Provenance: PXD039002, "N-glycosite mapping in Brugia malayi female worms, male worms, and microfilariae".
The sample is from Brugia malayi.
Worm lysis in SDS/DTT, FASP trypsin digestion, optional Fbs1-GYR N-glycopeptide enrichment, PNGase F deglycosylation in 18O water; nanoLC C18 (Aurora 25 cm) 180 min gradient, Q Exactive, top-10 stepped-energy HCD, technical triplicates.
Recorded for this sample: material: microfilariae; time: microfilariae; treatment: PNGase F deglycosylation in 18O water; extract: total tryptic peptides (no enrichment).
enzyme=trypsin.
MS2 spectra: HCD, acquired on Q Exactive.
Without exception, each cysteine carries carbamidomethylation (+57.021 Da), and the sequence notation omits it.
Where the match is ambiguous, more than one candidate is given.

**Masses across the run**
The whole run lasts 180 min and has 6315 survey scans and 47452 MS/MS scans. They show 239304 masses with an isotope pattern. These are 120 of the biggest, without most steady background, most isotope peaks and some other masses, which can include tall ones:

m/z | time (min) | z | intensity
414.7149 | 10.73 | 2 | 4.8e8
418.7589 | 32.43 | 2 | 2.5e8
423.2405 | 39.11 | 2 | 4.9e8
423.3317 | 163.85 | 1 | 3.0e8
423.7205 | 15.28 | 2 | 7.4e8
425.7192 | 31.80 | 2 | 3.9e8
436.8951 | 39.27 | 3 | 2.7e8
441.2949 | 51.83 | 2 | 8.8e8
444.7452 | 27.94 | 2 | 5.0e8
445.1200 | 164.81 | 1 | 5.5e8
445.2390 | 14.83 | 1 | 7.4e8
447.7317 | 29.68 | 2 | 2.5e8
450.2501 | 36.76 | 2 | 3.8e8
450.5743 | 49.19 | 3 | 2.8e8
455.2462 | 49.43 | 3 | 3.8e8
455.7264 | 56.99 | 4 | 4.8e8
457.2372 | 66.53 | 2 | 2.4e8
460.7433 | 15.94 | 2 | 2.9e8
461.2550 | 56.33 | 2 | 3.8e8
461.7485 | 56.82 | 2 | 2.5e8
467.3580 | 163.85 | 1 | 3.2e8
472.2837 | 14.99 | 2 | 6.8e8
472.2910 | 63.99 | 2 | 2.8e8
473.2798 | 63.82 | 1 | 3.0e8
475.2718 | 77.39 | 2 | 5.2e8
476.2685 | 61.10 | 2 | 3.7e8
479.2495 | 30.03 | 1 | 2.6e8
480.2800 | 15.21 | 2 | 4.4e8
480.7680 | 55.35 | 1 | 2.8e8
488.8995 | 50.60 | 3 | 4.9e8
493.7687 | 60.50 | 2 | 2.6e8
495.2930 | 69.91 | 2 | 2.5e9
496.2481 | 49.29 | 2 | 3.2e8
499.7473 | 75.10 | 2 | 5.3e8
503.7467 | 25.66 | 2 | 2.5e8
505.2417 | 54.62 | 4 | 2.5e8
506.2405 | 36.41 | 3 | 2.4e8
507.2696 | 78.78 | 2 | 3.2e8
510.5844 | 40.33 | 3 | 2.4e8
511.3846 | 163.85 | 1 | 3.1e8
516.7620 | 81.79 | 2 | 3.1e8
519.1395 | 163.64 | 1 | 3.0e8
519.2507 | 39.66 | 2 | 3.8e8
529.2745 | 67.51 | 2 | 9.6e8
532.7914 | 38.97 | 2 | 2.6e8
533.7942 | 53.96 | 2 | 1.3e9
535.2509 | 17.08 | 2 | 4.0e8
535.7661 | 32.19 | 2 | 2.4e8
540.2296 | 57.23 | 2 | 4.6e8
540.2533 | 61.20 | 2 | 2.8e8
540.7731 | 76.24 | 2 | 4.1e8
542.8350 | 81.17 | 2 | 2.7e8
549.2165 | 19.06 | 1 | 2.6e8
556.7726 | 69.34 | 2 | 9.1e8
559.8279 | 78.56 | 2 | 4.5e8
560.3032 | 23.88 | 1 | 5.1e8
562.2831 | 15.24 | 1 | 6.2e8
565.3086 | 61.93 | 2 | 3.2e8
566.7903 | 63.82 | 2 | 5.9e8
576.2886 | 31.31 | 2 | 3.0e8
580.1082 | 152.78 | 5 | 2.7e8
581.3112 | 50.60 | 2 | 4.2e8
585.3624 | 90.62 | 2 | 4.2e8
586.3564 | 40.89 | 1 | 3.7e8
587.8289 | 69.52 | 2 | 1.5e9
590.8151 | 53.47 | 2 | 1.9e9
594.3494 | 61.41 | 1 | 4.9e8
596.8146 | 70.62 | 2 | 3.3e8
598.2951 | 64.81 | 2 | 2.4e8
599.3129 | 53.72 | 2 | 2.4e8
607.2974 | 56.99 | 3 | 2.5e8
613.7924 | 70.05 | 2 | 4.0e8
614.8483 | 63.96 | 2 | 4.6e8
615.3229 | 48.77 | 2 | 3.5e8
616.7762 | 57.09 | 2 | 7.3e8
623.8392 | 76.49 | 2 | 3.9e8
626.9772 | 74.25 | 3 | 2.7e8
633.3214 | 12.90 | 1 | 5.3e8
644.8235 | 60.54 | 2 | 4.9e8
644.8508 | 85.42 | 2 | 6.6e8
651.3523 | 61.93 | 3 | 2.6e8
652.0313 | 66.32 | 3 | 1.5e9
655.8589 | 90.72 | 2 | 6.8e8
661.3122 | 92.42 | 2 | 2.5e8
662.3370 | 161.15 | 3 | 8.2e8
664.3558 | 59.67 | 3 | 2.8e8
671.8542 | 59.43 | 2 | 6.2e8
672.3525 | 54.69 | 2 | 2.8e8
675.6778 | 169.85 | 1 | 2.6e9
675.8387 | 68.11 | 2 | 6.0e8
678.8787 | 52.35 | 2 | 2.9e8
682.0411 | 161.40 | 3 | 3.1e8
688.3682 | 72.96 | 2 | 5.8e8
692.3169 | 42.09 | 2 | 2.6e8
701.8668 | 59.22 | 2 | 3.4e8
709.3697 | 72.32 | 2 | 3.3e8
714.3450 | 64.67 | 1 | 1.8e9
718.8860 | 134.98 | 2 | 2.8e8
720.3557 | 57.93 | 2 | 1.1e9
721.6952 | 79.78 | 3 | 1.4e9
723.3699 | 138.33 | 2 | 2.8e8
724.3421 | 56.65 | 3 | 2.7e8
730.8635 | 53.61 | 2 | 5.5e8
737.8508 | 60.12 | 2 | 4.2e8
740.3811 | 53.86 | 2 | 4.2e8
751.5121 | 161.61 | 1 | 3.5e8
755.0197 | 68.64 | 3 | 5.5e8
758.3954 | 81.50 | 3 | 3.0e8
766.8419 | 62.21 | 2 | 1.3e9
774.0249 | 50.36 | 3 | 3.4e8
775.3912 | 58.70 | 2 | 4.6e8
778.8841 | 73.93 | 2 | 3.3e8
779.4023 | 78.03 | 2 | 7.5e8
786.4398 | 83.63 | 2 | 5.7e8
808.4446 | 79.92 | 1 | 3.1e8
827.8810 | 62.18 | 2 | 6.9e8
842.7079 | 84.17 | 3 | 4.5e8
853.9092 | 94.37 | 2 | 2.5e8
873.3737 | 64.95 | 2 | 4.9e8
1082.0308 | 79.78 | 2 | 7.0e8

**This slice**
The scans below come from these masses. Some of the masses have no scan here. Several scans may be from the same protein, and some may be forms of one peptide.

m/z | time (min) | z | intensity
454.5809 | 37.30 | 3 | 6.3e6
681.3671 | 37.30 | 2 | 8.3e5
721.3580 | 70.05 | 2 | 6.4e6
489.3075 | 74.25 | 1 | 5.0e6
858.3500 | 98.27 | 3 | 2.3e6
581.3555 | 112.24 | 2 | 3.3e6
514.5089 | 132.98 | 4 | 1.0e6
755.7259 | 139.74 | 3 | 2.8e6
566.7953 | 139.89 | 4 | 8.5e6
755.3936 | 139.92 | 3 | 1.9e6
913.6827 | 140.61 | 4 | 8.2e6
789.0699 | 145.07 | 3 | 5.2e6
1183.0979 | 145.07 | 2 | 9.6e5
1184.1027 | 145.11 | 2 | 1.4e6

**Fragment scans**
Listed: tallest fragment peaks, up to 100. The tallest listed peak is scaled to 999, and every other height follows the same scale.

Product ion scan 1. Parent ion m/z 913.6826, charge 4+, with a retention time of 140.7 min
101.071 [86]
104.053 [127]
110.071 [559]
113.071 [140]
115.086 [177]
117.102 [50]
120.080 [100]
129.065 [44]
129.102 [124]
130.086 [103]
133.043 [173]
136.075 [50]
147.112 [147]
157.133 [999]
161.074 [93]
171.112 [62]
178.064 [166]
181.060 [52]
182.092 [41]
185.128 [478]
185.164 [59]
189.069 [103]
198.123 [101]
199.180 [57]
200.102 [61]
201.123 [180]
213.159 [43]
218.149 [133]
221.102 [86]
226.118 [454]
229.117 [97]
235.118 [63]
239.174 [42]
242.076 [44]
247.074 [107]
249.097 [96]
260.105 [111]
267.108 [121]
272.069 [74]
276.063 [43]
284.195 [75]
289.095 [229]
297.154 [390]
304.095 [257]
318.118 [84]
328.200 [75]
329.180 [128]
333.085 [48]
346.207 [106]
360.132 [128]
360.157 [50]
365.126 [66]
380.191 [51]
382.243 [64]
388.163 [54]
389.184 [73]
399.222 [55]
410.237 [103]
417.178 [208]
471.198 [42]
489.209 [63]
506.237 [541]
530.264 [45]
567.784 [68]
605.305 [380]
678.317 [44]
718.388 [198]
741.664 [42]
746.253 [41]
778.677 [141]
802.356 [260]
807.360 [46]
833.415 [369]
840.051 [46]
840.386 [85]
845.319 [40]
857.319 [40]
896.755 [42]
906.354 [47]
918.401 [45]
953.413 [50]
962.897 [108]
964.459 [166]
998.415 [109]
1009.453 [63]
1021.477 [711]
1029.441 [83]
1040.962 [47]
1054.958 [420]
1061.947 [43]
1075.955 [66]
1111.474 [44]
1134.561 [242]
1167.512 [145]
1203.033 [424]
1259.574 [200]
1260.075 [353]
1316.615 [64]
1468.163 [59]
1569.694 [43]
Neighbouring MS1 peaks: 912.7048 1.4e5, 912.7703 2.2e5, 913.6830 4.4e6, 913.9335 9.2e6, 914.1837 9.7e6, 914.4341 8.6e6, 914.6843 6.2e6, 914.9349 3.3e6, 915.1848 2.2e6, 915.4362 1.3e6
Fragment assignments:
147.112: y1 +K
218.149: y2 +A
346.207: y3 +Q
506.237: y4 +C
605.305: y5 +V
718.388: y6 +I
833.415: y7 +D
964.459: y8 +M
1021.477: y9 +G
1134.561: y10 +L
567.784: y10++
185.128: b2 +AI
284.195: b3 +V
399.222: b4 +D
1029.441: b9
1569.694: b14
918.401: b16++ +HE
998.415: b17++ +C
1054.958: b18++ +I
1167.512: b20++ +PQ
778.677: b20+++
1203.033: b21++ +A
802.356: b21+++
1259.574: b22++ +I
840.051: b22+++
896.755: b24+++ +LG
129.102: y1-H2O
130.086: y1-NH3
201.123: y2-NH3
329.180: y3-NH3
489.209: y4-NH3
157.133: a2
161.074: internal GM-CO
171.112: internal LG
185.164: internal IV-CO
189.069: internal GM
198.123: internal PQ-CO
200.102: internal QA
213.159: internal IV
226.118: internal PQ
229.117: internal EV
235.118: internal HP
247.074: internal MD
249.097: internal EH-H2O
260.105: internal VC
267.108: internal EH
276.063: internal DC
289.095: internal CQ
297.154: internal PQA
304.095: internal GMD
333.085: internal DCG
360.132: internal CQA
360.157: internal MDI
365.126: internal CGF
388.163: internal VCQ
410.237: internal IPQA
417.178: internal LGMD
471.198: internal GFEH
678.317: internal PSEVQH
101.071: imm(Q)
104.053: imm(M)
110.071: imm(H)
120.080: imm(F)
133.043: imm(C(cam))
840.386: b22+++ iso1
1260.075: b22++ iso1
Match: AIVDCGFEHPSEVQHECIPQAILGMDIVCQAK
Posterior probability: 75%
Competing matches: AIVDCGFEHPSEVQHECIPQAILGMDVLCQAK [25%]
Different peptides fit this precursor.
From: RNA helicase (bma-hel-1, A0A0K0IYM5), if the peptide is right

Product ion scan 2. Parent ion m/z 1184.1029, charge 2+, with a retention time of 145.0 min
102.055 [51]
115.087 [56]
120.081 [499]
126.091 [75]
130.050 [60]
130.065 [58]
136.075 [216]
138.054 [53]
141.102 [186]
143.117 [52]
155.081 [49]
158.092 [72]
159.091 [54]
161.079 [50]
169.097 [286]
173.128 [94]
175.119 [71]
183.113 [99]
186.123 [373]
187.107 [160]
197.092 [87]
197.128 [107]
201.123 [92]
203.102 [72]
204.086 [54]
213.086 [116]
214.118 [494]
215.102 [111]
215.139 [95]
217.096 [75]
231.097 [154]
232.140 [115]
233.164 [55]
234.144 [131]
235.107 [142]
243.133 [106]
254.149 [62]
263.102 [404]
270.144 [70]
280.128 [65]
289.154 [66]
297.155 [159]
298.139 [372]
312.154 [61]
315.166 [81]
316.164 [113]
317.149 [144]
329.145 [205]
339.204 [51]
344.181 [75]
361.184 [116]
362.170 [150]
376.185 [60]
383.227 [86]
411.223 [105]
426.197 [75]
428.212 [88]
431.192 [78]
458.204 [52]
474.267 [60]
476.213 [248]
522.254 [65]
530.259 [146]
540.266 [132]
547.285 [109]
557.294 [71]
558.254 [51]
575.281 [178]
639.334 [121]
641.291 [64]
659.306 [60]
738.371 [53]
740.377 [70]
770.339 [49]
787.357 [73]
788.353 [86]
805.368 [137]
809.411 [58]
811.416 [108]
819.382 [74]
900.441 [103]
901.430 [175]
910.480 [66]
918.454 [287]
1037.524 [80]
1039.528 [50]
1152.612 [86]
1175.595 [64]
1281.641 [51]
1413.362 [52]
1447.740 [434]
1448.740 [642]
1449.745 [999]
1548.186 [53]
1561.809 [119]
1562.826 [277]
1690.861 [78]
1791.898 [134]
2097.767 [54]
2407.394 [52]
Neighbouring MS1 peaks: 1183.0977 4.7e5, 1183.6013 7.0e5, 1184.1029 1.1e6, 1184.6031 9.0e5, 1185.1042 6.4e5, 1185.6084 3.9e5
Fragment assignments:
175.119: y1 +R
232.140: y2 +G
361.184: y3 +E
474.267: y4 +I
738.371: y6 +TY
809.411: y7 +A
1037.524: y9 +EV
1447.740: y13
263.102: b2 +FD
362.170: b3 +V
476.213: b4 +N
575.281: b5 +V
805.368: b7 +TE
918.454: b8 +L
158.092: y1-NH3
458.204: b4-H2O
558.254: b5-NH3
659.306: b6-NH3
787.357: b7-H2O
900.441: b8-H2O
901.430: b8-NH3
235.107: a2
547.285: a5
280.128: internal PAE-H2O
297.155: internal NVT-H2O
298.139: internal PAE
315.166: internal NVT
329.145: internal DVN
344.181: internal TEL
411.223: internal ELPA
428.212: internal DVNV
540.266: internal PAEIE
639.334: internal PAEIEV
102.055: imm(E)
120.081: imm(F)
136.075: imm(Y)
1448.740: y13 iso1
1449.745: y13 iso2
Match: FDVNVTELPAEIEVATYIEGR selected as M+2
Posterior probability: 99%
Competing matches: none found
From: RNA helicase (bma-hel-1, A0A0K0IYM5)

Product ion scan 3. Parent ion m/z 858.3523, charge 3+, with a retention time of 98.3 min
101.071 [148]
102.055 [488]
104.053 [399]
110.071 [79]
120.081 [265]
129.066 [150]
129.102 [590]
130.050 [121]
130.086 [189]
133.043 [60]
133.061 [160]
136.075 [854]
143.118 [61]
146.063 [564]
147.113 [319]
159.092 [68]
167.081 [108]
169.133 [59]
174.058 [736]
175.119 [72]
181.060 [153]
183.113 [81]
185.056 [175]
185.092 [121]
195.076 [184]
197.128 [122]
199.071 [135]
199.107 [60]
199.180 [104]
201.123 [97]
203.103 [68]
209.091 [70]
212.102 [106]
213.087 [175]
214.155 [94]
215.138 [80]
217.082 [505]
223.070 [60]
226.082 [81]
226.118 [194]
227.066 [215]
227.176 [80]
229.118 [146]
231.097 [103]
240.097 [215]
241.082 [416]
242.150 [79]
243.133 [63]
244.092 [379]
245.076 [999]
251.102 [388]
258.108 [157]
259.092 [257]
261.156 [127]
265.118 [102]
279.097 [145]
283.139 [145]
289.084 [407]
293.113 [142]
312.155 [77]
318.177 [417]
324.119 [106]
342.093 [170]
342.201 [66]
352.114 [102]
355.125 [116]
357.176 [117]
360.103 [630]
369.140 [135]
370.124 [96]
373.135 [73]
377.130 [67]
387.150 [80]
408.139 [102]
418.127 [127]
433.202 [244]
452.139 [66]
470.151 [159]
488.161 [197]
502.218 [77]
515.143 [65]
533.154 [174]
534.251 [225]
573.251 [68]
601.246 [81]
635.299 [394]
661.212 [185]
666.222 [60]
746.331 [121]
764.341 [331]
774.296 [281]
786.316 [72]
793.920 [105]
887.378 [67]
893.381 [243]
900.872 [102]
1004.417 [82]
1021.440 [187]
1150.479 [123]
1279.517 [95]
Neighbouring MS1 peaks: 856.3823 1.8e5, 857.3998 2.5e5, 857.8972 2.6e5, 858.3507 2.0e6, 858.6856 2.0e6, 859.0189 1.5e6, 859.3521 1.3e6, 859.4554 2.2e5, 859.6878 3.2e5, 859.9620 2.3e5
Fragment assignments:
147.113: y1 +K
261.156: y2 +N
318.177: y3 +G
433.202: y4 +D
534.251: y5 +T
635.299: y6 +T
764.341: y7 +E
893.381: y8 +E
1021.440: y9 +Q
1150.479: y10 +E
1279.517: y11 +E
786.316: y13++ +YE
174.058: b1 +[Acetyl]-M
289.084: b2 +D
418.127: b3 +E
533.154: b4 +D
661.212: b5 +Q
774.296: b6 +L
887.378: b7 +L
129.102: y1-H2O
130.086: y1-NH3
746.331: y7-H2O
1004.417: y9-NH3
502.218: y9-H2O++
515.143: b4-H2O
146.063: a1
342.093: internal DED-H2O
342.201: internal LLD
355.125: internal EDQ-H2O
357.176: internal DQL
360.103: internal DED
369.140: internal EEQ-H2O
373.135: internal EDQ
387.150: internal EEQ
408.139: internal DYE
488.161: internal DEDQ
101.071: imm(Q)
102.055: imm(E)
104.053: imm(M)
136.075: imm(Y)
Match: [Acetyl]-MDEDQLLDYEEEQEETTDGNK
Posterior probability: 99%
Competing matches: none found
From: RNA helicase (bma-hel-1, A0A0K0IYM5)

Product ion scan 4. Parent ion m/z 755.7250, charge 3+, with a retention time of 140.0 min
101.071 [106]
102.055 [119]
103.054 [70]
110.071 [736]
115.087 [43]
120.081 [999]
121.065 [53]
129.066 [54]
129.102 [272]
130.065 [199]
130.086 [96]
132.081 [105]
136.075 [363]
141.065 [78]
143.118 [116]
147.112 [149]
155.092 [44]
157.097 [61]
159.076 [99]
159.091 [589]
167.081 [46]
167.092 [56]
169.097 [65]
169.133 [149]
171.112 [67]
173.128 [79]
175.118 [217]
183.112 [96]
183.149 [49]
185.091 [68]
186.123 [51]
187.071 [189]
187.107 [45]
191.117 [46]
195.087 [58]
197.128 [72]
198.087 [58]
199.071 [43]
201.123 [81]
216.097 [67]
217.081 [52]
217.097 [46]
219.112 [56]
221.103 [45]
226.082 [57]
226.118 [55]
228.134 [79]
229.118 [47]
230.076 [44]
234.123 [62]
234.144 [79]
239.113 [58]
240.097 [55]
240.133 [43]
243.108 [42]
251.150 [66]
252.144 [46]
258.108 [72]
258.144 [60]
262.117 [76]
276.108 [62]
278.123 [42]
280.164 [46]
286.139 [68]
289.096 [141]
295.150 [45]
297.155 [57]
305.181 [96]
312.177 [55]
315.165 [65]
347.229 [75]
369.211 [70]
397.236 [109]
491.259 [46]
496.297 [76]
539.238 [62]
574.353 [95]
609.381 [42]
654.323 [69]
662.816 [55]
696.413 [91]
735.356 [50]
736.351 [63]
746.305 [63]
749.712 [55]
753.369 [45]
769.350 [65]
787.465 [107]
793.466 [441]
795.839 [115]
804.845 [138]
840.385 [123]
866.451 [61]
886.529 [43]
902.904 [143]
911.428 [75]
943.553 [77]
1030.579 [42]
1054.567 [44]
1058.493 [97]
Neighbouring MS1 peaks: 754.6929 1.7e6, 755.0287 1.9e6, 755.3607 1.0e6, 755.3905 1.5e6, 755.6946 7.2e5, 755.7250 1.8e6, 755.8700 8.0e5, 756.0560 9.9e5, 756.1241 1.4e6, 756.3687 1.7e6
Fragment assignments:
175.118: y1 +R
312.177: y2 +H
496.297: y4 +AI
609.381: y5 +I
696.413: y6 +S
793.466: y7 +P
397.236: y7++
1054.567: y9 +NF
289.096: b3 +CGA
539.238: b5 +LH
753.369: b7 +TL
866.451: b8 +L
662.816: b12++
736.351: b13++ +F
295.150: y2-NH3
735.356: b7-H2O
749.712: prec-NH3+++
369.211: internal PSIA
101.071: imm(Q)
102.055: imm(E)
110.071: imm(H)
120.081: imm(F)
Match: CGALHTLLSEQNFPSIAIHR selected as M+1
Posterior probability: 99%
Competing matches: none found
From: RNA helicase (bma-hel-1, A0A0K0IYM5)

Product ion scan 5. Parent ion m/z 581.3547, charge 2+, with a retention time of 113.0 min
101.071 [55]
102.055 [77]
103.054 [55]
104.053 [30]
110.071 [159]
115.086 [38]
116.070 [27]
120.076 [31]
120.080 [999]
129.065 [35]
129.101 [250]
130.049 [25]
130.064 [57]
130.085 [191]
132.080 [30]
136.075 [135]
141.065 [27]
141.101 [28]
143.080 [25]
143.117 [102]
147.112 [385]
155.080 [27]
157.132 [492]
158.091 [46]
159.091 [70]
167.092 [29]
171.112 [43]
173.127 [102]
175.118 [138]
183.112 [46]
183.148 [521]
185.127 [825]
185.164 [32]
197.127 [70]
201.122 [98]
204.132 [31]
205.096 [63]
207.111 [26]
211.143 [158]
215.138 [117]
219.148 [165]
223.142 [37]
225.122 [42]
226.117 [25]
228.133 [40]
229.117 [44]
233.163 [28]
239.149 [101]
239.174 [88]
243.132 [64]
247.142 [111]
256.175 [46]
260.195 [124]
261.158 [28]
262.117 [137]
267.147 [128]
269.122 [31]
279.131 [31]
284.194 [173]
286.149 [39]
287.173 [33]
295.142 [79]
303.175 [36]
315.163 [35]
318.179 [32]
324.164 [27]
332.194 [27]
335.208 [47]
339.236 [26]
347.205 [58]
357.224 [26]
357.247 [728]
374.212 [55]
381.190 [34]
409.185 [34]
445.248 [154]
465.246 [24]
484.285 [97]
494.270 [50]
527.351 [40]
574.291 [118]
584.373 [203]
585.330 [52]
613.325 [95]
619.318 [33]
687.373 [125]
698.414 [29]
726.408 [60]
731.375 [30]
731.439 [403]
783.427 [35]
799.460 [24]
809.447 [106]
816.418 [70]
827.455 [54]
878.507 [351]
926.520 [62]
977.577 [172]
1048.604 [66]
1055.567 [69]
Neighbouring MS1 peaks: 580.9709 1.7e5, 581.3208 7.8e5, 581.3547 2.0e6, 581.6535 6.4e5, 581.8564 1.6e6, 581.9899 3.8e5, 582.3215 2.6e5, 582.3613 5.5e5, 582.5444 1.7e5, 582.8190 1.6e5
Fragment assignments:
147.112: y1 +K
260.195: y2 +I
357.247: y3 +P
527.351: y5 +GI
584.373: y6 +G
731.439: y7 +F
878.507: y8 +F
977.577: y9 +V
1048.604: y10 +A
185.127: b2 +IA
284.194: b3 +V
129.101: y1-H2O
130.085: y1-NH3
339.236: y3-H2O
157.132: a2
143.117: internal AV-CO
171.112: internal AV
183.148: internal IP-CO
205.096: internal FG
211.143: internal IP
219.148: internal VF-CO
228.133: internal GGI
247.142: internal VF
262.117: internal FGG
267.147: internal FF-CO
295.142: internal FF
318.179: internal AVF
409.185: internal FFGG
465.246: internal AVFF
120.080: imm(F)
Match: IAVFFGGIPIK
Posterior probability: 99%
Competing matches: none found
From: RNA helicase (bma-hel-1, A0A0K0IYM5)

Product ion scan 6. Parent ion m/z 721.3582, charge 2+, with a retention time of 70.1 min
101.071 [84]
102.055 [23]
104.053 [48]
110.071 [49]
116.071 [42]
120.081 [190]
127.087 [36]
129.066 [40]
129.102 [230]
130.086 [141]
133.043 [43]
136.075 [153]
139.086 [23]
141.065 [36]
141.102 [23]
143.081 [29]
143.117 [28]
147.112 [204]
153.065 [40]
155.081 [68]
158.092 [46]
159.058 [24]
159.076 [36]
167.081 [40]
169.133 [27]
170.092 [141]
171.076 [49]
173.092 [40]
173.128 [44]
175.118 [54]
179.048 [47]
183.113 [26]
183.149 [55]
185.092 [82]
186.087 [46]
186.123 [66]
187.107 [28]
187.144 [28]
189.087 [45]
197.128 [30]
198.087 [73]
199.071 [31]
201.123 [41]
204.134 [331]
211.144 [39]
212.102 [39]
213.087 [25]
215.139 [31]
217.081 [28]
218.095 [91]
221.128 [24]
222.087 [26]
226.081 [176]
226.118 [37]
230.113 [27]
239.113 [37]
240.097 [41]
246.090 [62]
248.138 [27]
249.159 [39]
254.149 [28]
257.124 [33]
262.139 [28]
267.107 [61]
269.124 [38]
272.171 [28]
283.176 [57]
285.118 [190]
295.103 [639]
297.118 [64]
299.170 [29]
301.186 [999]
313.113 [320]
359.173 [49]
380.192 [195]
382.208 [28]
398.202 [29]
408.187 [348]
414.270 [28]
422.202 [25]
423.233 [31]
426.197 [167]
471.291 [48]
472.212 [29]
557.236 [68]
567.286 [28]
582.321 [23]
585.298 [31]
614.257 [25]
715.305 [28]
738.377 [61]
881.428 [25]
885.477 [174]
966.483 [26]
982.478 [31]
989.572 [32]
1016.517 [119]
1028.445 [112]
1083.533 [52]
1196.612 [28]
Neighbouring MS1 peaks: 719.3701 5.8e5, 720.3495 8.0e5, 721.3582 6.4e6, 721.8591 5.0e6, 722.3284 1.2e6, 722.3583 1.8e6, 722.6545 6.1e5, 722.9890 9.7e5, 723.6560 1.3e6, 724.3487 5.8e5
Fragment assignments:
147.112: y1 +K
262.139: y2 +D
881.428: y8
982.478: y9 +T
1083.533: y10 +T
1196.612: y11 +L
246.090: b2 +NM
359.173: b3 +L
129.102: y1-H2O
130.086: y1-NH3
218.095: a2
101.071: imm(Q)
104.053: imm(M)
120.081: imm(F)
Match: NMLTTSGQSLFDK
Posterior probability: 55%
Competing matches: something else [45%]
From: Bm7391 (Bm7391, A0A0J9XSJ9), if the peptide is right

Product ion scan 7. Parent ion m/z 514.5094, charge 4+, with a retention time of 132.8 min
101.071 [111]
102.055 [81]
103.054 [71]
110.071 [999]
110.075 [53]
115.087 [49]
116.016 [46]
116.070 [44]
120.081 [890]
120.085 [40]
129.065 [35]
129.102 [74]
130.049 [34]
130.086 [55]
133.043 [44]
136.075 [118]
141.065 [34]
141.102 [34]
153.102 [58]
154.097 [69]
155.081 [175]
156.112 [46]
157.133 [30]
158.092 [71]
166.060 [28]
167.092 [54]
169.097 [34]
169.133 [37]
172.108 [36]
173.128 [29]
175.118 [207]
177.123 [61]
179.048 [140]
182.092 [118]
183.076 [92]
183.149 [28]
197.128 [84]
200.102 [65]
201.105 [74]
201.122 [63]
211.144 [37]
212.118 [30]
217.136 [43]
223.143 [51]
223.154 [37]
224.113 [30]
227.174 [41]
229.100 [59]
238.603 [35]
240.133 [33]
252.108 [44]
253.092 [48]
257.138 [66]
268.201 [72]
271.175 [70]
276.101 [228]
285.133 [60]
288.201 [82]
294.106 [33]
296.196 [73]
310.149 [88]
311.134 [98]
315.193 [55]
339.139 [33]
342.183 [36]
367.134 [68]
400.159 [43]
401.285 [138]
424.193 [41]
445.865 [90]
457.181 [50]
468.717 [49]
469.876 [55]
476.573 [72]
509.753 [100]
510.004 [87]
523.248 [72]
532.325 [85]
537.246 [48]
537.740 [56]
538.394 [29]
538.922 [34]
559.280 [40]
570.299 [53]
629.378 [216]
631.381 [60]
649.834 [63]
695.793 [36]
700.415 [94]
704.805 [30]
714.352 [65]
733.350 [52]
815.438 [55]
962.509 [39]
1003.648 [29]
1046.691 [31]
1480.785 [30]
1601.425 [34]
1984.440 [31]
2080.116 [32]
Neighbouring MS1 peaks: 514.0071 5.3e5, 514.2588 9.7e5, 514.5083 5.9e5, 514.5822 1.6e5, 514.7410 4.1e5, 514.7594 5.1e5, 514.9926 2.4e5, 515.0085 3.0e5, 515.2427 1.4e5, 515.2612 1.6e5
Fragment assignments: none
Match: no confident match

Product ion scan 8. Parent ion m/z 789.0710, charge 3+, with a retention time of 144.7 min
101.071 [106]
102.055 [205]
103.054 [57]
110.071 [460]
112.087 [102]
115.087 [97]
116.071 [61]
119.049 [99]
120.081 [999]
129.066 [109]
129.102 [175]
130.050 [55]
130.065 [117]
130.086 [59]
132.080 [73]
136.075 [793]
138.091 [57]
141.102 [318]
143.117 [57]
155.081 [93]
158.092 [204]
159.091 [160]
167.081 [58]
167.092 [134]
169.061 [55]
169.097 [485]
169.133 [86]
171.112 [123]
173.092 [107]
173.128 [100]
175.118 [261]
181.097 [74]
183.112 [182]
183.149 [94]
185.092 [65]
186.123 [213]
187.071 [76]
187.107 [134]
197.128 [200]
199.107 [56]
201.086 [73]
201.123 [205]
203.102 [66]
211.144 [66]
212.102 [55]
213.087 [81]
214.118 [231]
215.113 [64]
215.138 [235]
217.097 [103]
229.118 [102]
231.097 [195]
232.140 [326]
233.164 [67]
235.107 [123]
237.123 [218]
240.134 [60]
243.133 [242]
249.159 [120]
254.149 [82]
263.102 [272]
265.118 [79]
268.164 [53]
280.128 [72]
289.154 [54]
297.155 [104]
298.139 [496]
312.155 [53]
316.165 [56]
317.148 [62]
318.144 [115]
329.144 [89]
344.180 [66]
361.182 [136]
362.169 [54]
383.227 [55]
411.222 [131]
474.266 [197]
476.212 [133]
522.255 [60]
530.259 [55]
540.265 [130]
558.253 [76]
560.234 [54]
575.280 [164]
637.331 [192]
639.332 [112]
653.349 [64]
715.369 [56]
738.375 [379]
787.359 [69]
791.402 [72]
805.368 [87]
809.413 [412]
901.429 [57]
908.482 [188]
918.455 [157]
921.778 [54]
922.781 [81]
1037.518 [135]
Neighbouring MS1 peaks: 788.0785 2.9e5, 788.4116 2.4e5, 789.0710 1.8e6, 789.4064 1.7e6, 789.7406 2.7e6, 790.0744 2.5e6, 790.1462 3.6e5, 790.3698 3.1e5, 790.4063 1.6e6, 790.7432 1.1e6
Fragment assignments:
175.118: y1 +R
232.140: y2 +G
361.182: y3 +E
181.097: y3++
474.266: y4 +I
637.331: y5 +Y
738.375: y6 +T
809.413: y7 +A
908.482: y8 +V
1037.518: y9 +E
263.102: b2 +FD
362.169: b3 +V
476.212: b4 +N
575.280: b5 +V
805.368: b7 +TE
918.455: b8 +L
158.092: y1-NH3
215.113: y2-NH3
791.402: y7-H2O
715.369: y13-H2O++
558.253: b5-NH3
787.359: b7-H2O
901.429: b8-NH3
235.107: a2
280.128: internal PAE-H2O
298.139: internal PAE
329.144: internal DVN
344.180: internal TEL
411.222: internal ELPA
540.265: internal PAEIE
639.332: internal PAEIEV
102.055: imm(E)
112.087: imm(R-NH3)
120.081: imm(F)
136.075: imm(Y)
Match: FDVNVTELPAEIEVATYIEGR
Posterior probability: 99%
Competing matches: none found
From: RNA helicase (bma-hel-1, A0A0K0IYM5)

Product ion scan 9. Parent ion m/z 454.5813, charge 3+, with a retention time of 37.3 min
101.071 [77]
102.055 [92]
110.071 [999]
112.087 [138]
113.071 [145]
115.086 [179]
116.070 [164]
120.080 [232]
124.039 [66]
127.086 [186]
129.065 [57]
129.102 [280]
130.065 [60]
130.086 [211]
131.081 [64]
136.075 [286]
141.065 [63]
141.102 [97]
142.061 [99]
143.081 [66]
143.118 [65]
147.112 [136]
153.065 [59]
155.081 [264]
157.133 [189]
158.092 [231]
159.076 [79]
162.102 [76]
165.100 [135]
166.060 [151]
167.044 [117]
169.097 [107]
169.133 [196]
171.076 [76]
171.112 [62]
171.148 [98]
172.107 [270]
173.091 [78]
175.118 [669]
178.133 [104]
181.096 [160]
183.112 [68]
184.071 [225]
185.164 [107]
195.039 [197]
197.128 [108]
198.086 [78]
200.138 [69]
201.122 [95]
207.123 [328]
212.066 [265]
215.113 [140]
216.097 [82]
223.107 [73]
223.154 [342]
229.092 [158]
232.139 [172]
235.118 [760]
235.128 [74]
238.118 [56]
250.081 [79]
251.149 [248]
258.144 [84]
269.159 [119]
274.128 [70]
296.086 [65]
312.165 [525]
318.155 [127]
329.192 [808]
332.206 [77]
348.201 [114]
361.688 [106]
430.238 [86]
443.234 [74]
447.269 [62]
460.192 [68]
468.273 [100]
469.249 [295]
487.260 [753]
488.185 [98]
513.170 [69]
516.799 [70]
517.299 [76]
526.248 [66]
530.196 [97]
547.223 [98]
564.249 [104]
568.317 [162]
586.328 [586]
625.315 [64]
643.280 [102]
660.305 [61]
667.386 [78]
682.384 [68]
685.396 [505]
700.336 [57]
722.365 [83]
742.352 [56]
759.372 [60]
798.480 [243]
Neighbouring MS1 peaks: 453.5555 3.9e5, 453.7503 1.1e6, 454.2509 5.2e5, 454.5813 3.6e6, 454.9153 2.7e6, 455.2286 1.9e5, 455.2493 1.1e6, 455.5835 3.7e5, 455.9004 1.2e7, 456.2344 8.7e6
Fragment assignments:
175.118: y1 +R
232.139: y2 +G
329.192: y3 +P
165.100: y3++
430.238: y4 +T
487.260: y5 +G
586.328: y6 +V
685.396: y7 +V
798.480: y8 +I
468.273: y9++ +H
516.799: y10++ +P
229.092: b2 +NN
564.249: b5 +TPH
158.092: y1-NH3
215.113: y2-NH3
312.165: y3-NH3
469.249: y5-H2O
235.128: y5-H2O++
568.317: y6-H2O
667.386: y7-H2O
212.066: b2-NH3
547.223: b5-NH3
660.305: b6-NH3
759.372: b7-NH3
127.086: internal PG-CO
131.081: internal GT-CO
141.065: internal GT-H2O
155.081: internal PG
159.076: internal GT
198.086: internal NT-H2O
207.123: internal PH-CO
216.097: internal NT
223.154: internal HI-CO
235.118: internal PH
251.149: internal HI
258.144: internal VGT
348.201: internal PHI
447.269: internal PHIV
110.071: imm(H)
112.087: imm(R-NH3)
517.299: y10++ iso1
Match: NNTPHIVVGTPGR
Posterior probability: 99%
Competing matches: none found
From: RNA helicase (bma-hel-1, A0A0K0IYM5)

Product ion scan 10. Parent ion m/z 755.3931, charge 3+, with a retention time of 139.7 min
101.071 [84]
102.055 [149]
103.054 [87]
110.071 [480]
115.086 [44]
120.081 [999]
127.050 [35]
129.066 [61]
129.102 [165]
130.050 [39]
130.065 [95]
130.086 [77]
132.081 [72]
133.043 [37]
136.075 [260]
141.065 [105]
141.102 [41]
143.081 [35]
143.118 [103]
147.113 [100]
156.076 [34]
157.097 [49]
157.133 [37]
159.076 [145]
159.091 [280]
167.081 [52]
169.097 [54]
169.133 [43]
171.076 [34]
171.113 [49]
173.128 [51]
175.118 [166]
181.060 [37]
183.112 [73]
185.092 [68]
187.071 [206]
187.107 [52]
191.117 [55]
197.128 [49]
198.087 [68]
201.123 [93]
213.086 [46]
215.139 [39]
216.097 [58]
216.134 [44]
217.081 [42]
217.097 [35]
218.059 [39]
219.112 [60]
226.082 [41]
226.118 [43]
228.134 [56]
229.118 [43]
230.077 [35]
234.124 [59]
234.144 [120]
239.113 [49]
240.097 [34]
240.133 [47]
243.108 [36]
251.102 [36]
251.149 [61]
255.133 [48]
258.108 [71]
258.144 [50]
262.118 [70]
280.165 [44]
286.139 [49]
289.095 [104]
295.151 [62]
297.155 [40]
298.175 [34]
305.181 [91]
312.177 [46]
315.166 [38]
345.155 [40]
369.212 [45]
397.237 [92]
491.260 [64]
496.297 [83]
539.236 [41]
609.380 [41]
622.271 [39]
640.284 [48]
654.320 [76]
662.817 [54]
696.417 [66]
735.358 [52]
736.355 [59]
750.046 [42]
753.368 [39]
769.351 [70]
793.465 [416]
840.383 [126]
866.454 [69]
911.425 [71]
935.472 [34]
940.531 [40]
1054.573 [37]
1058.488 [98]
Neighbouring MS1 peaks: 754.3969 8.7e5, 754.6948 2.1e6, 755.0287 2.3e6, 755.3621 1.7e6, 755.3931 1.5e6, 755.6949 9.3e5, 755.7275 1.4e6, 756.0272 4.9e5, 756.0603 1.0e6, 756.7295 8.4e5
Fragment assignments:
175.118: y1 +R
312.177: y2 +H
496.297: y4 +AI
609.380: y5 +I
696.417: y6 +S
793.465: y7 +P
397.237: y7++
940.531: y8 +F
1054.573: y9 +N
218.059: b2 +CG
289.095: b3 +A
539.236: b5 +LH
640.284: b6 +T
753.368: b7 +L
866.454: b8 +L
662.817: b12++
736.355: b13++ +F
295.151: y2-NH3
622.271: b6-H2O
735.358: b7-H2O
935.472: b9-H2O
133.043: a1
280.165: internal PSI-H2O
298.175: internal PSI
369.212: internal PSIA
101.071: imm(Q)
102.055: imm(E)
110.071: imm(H)
120.081: imm(F)
Match: CGALHTLLSEQNFPSIAIHR
Posterior probability: 99%
Competing matches: none found
From: RNA helicase (bma-hel-1, A0A0K0IYM5)

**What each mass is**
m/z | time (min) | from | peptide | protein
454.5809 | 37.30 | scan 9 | NNTPHIVVGTPGR | bma-hel-1
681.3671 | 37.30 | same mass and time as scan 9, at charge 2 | NNTPHIVVGTPGR | bma-hel-1
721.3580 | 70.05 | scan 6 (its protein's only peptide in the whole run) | NMLTTSGQSLFDK (uncertain) | Bm7391 (A0A0J9XSJ9), if the peptide is right (rests on one peptide)
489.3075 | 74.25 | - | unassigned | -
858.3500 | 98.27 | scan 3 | [Acetyl]-MDEDQLLDYEEEQEETTDGNK | bma-hel-1
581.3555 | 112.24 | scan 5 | IAVFFGGIPIK | bma-hel-1
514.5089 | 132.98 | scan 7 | unassigned | -
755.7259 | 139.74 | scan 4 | CGALHTLLSEQNFPSIAIHR selected as M+1 | bma-hel-1
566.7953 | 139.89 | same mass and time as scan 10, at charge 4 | CGALHTLLSEQNFPSIAIHR | bma-hel-1
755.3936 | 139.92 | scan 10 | CGALHTLLSEQNFPSIAIHR | bma-hel-1
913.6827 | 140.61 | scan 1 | AIVDCGFEHPSEVQHECIPQAILGMDIVCQAK (uncertain) | bma-hel-1, if the peptide is right
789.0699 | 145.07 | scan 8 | FDVNVTELPAEIEVATYIEGR | bma-hel-1
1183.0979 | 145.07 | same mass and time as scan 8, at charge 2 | FDVNVTELPAEIEVATYIEGR | bma-hel-1
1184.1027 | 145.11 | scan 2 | FDVNVTELPAEIEVATYIEGR selected as M+2 | bma-hel-1

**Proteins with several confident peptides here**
- Scans 2, 3, 4, 5, 8, 9 and 10: 5 peptides of RNA helicase (bma-hel-1, A0A0K0IYM5). These scans cover residues 1-21, 142-152, 160-172, 297-316 and 404-424 of its 426 residues. Scan 1 may belong here too.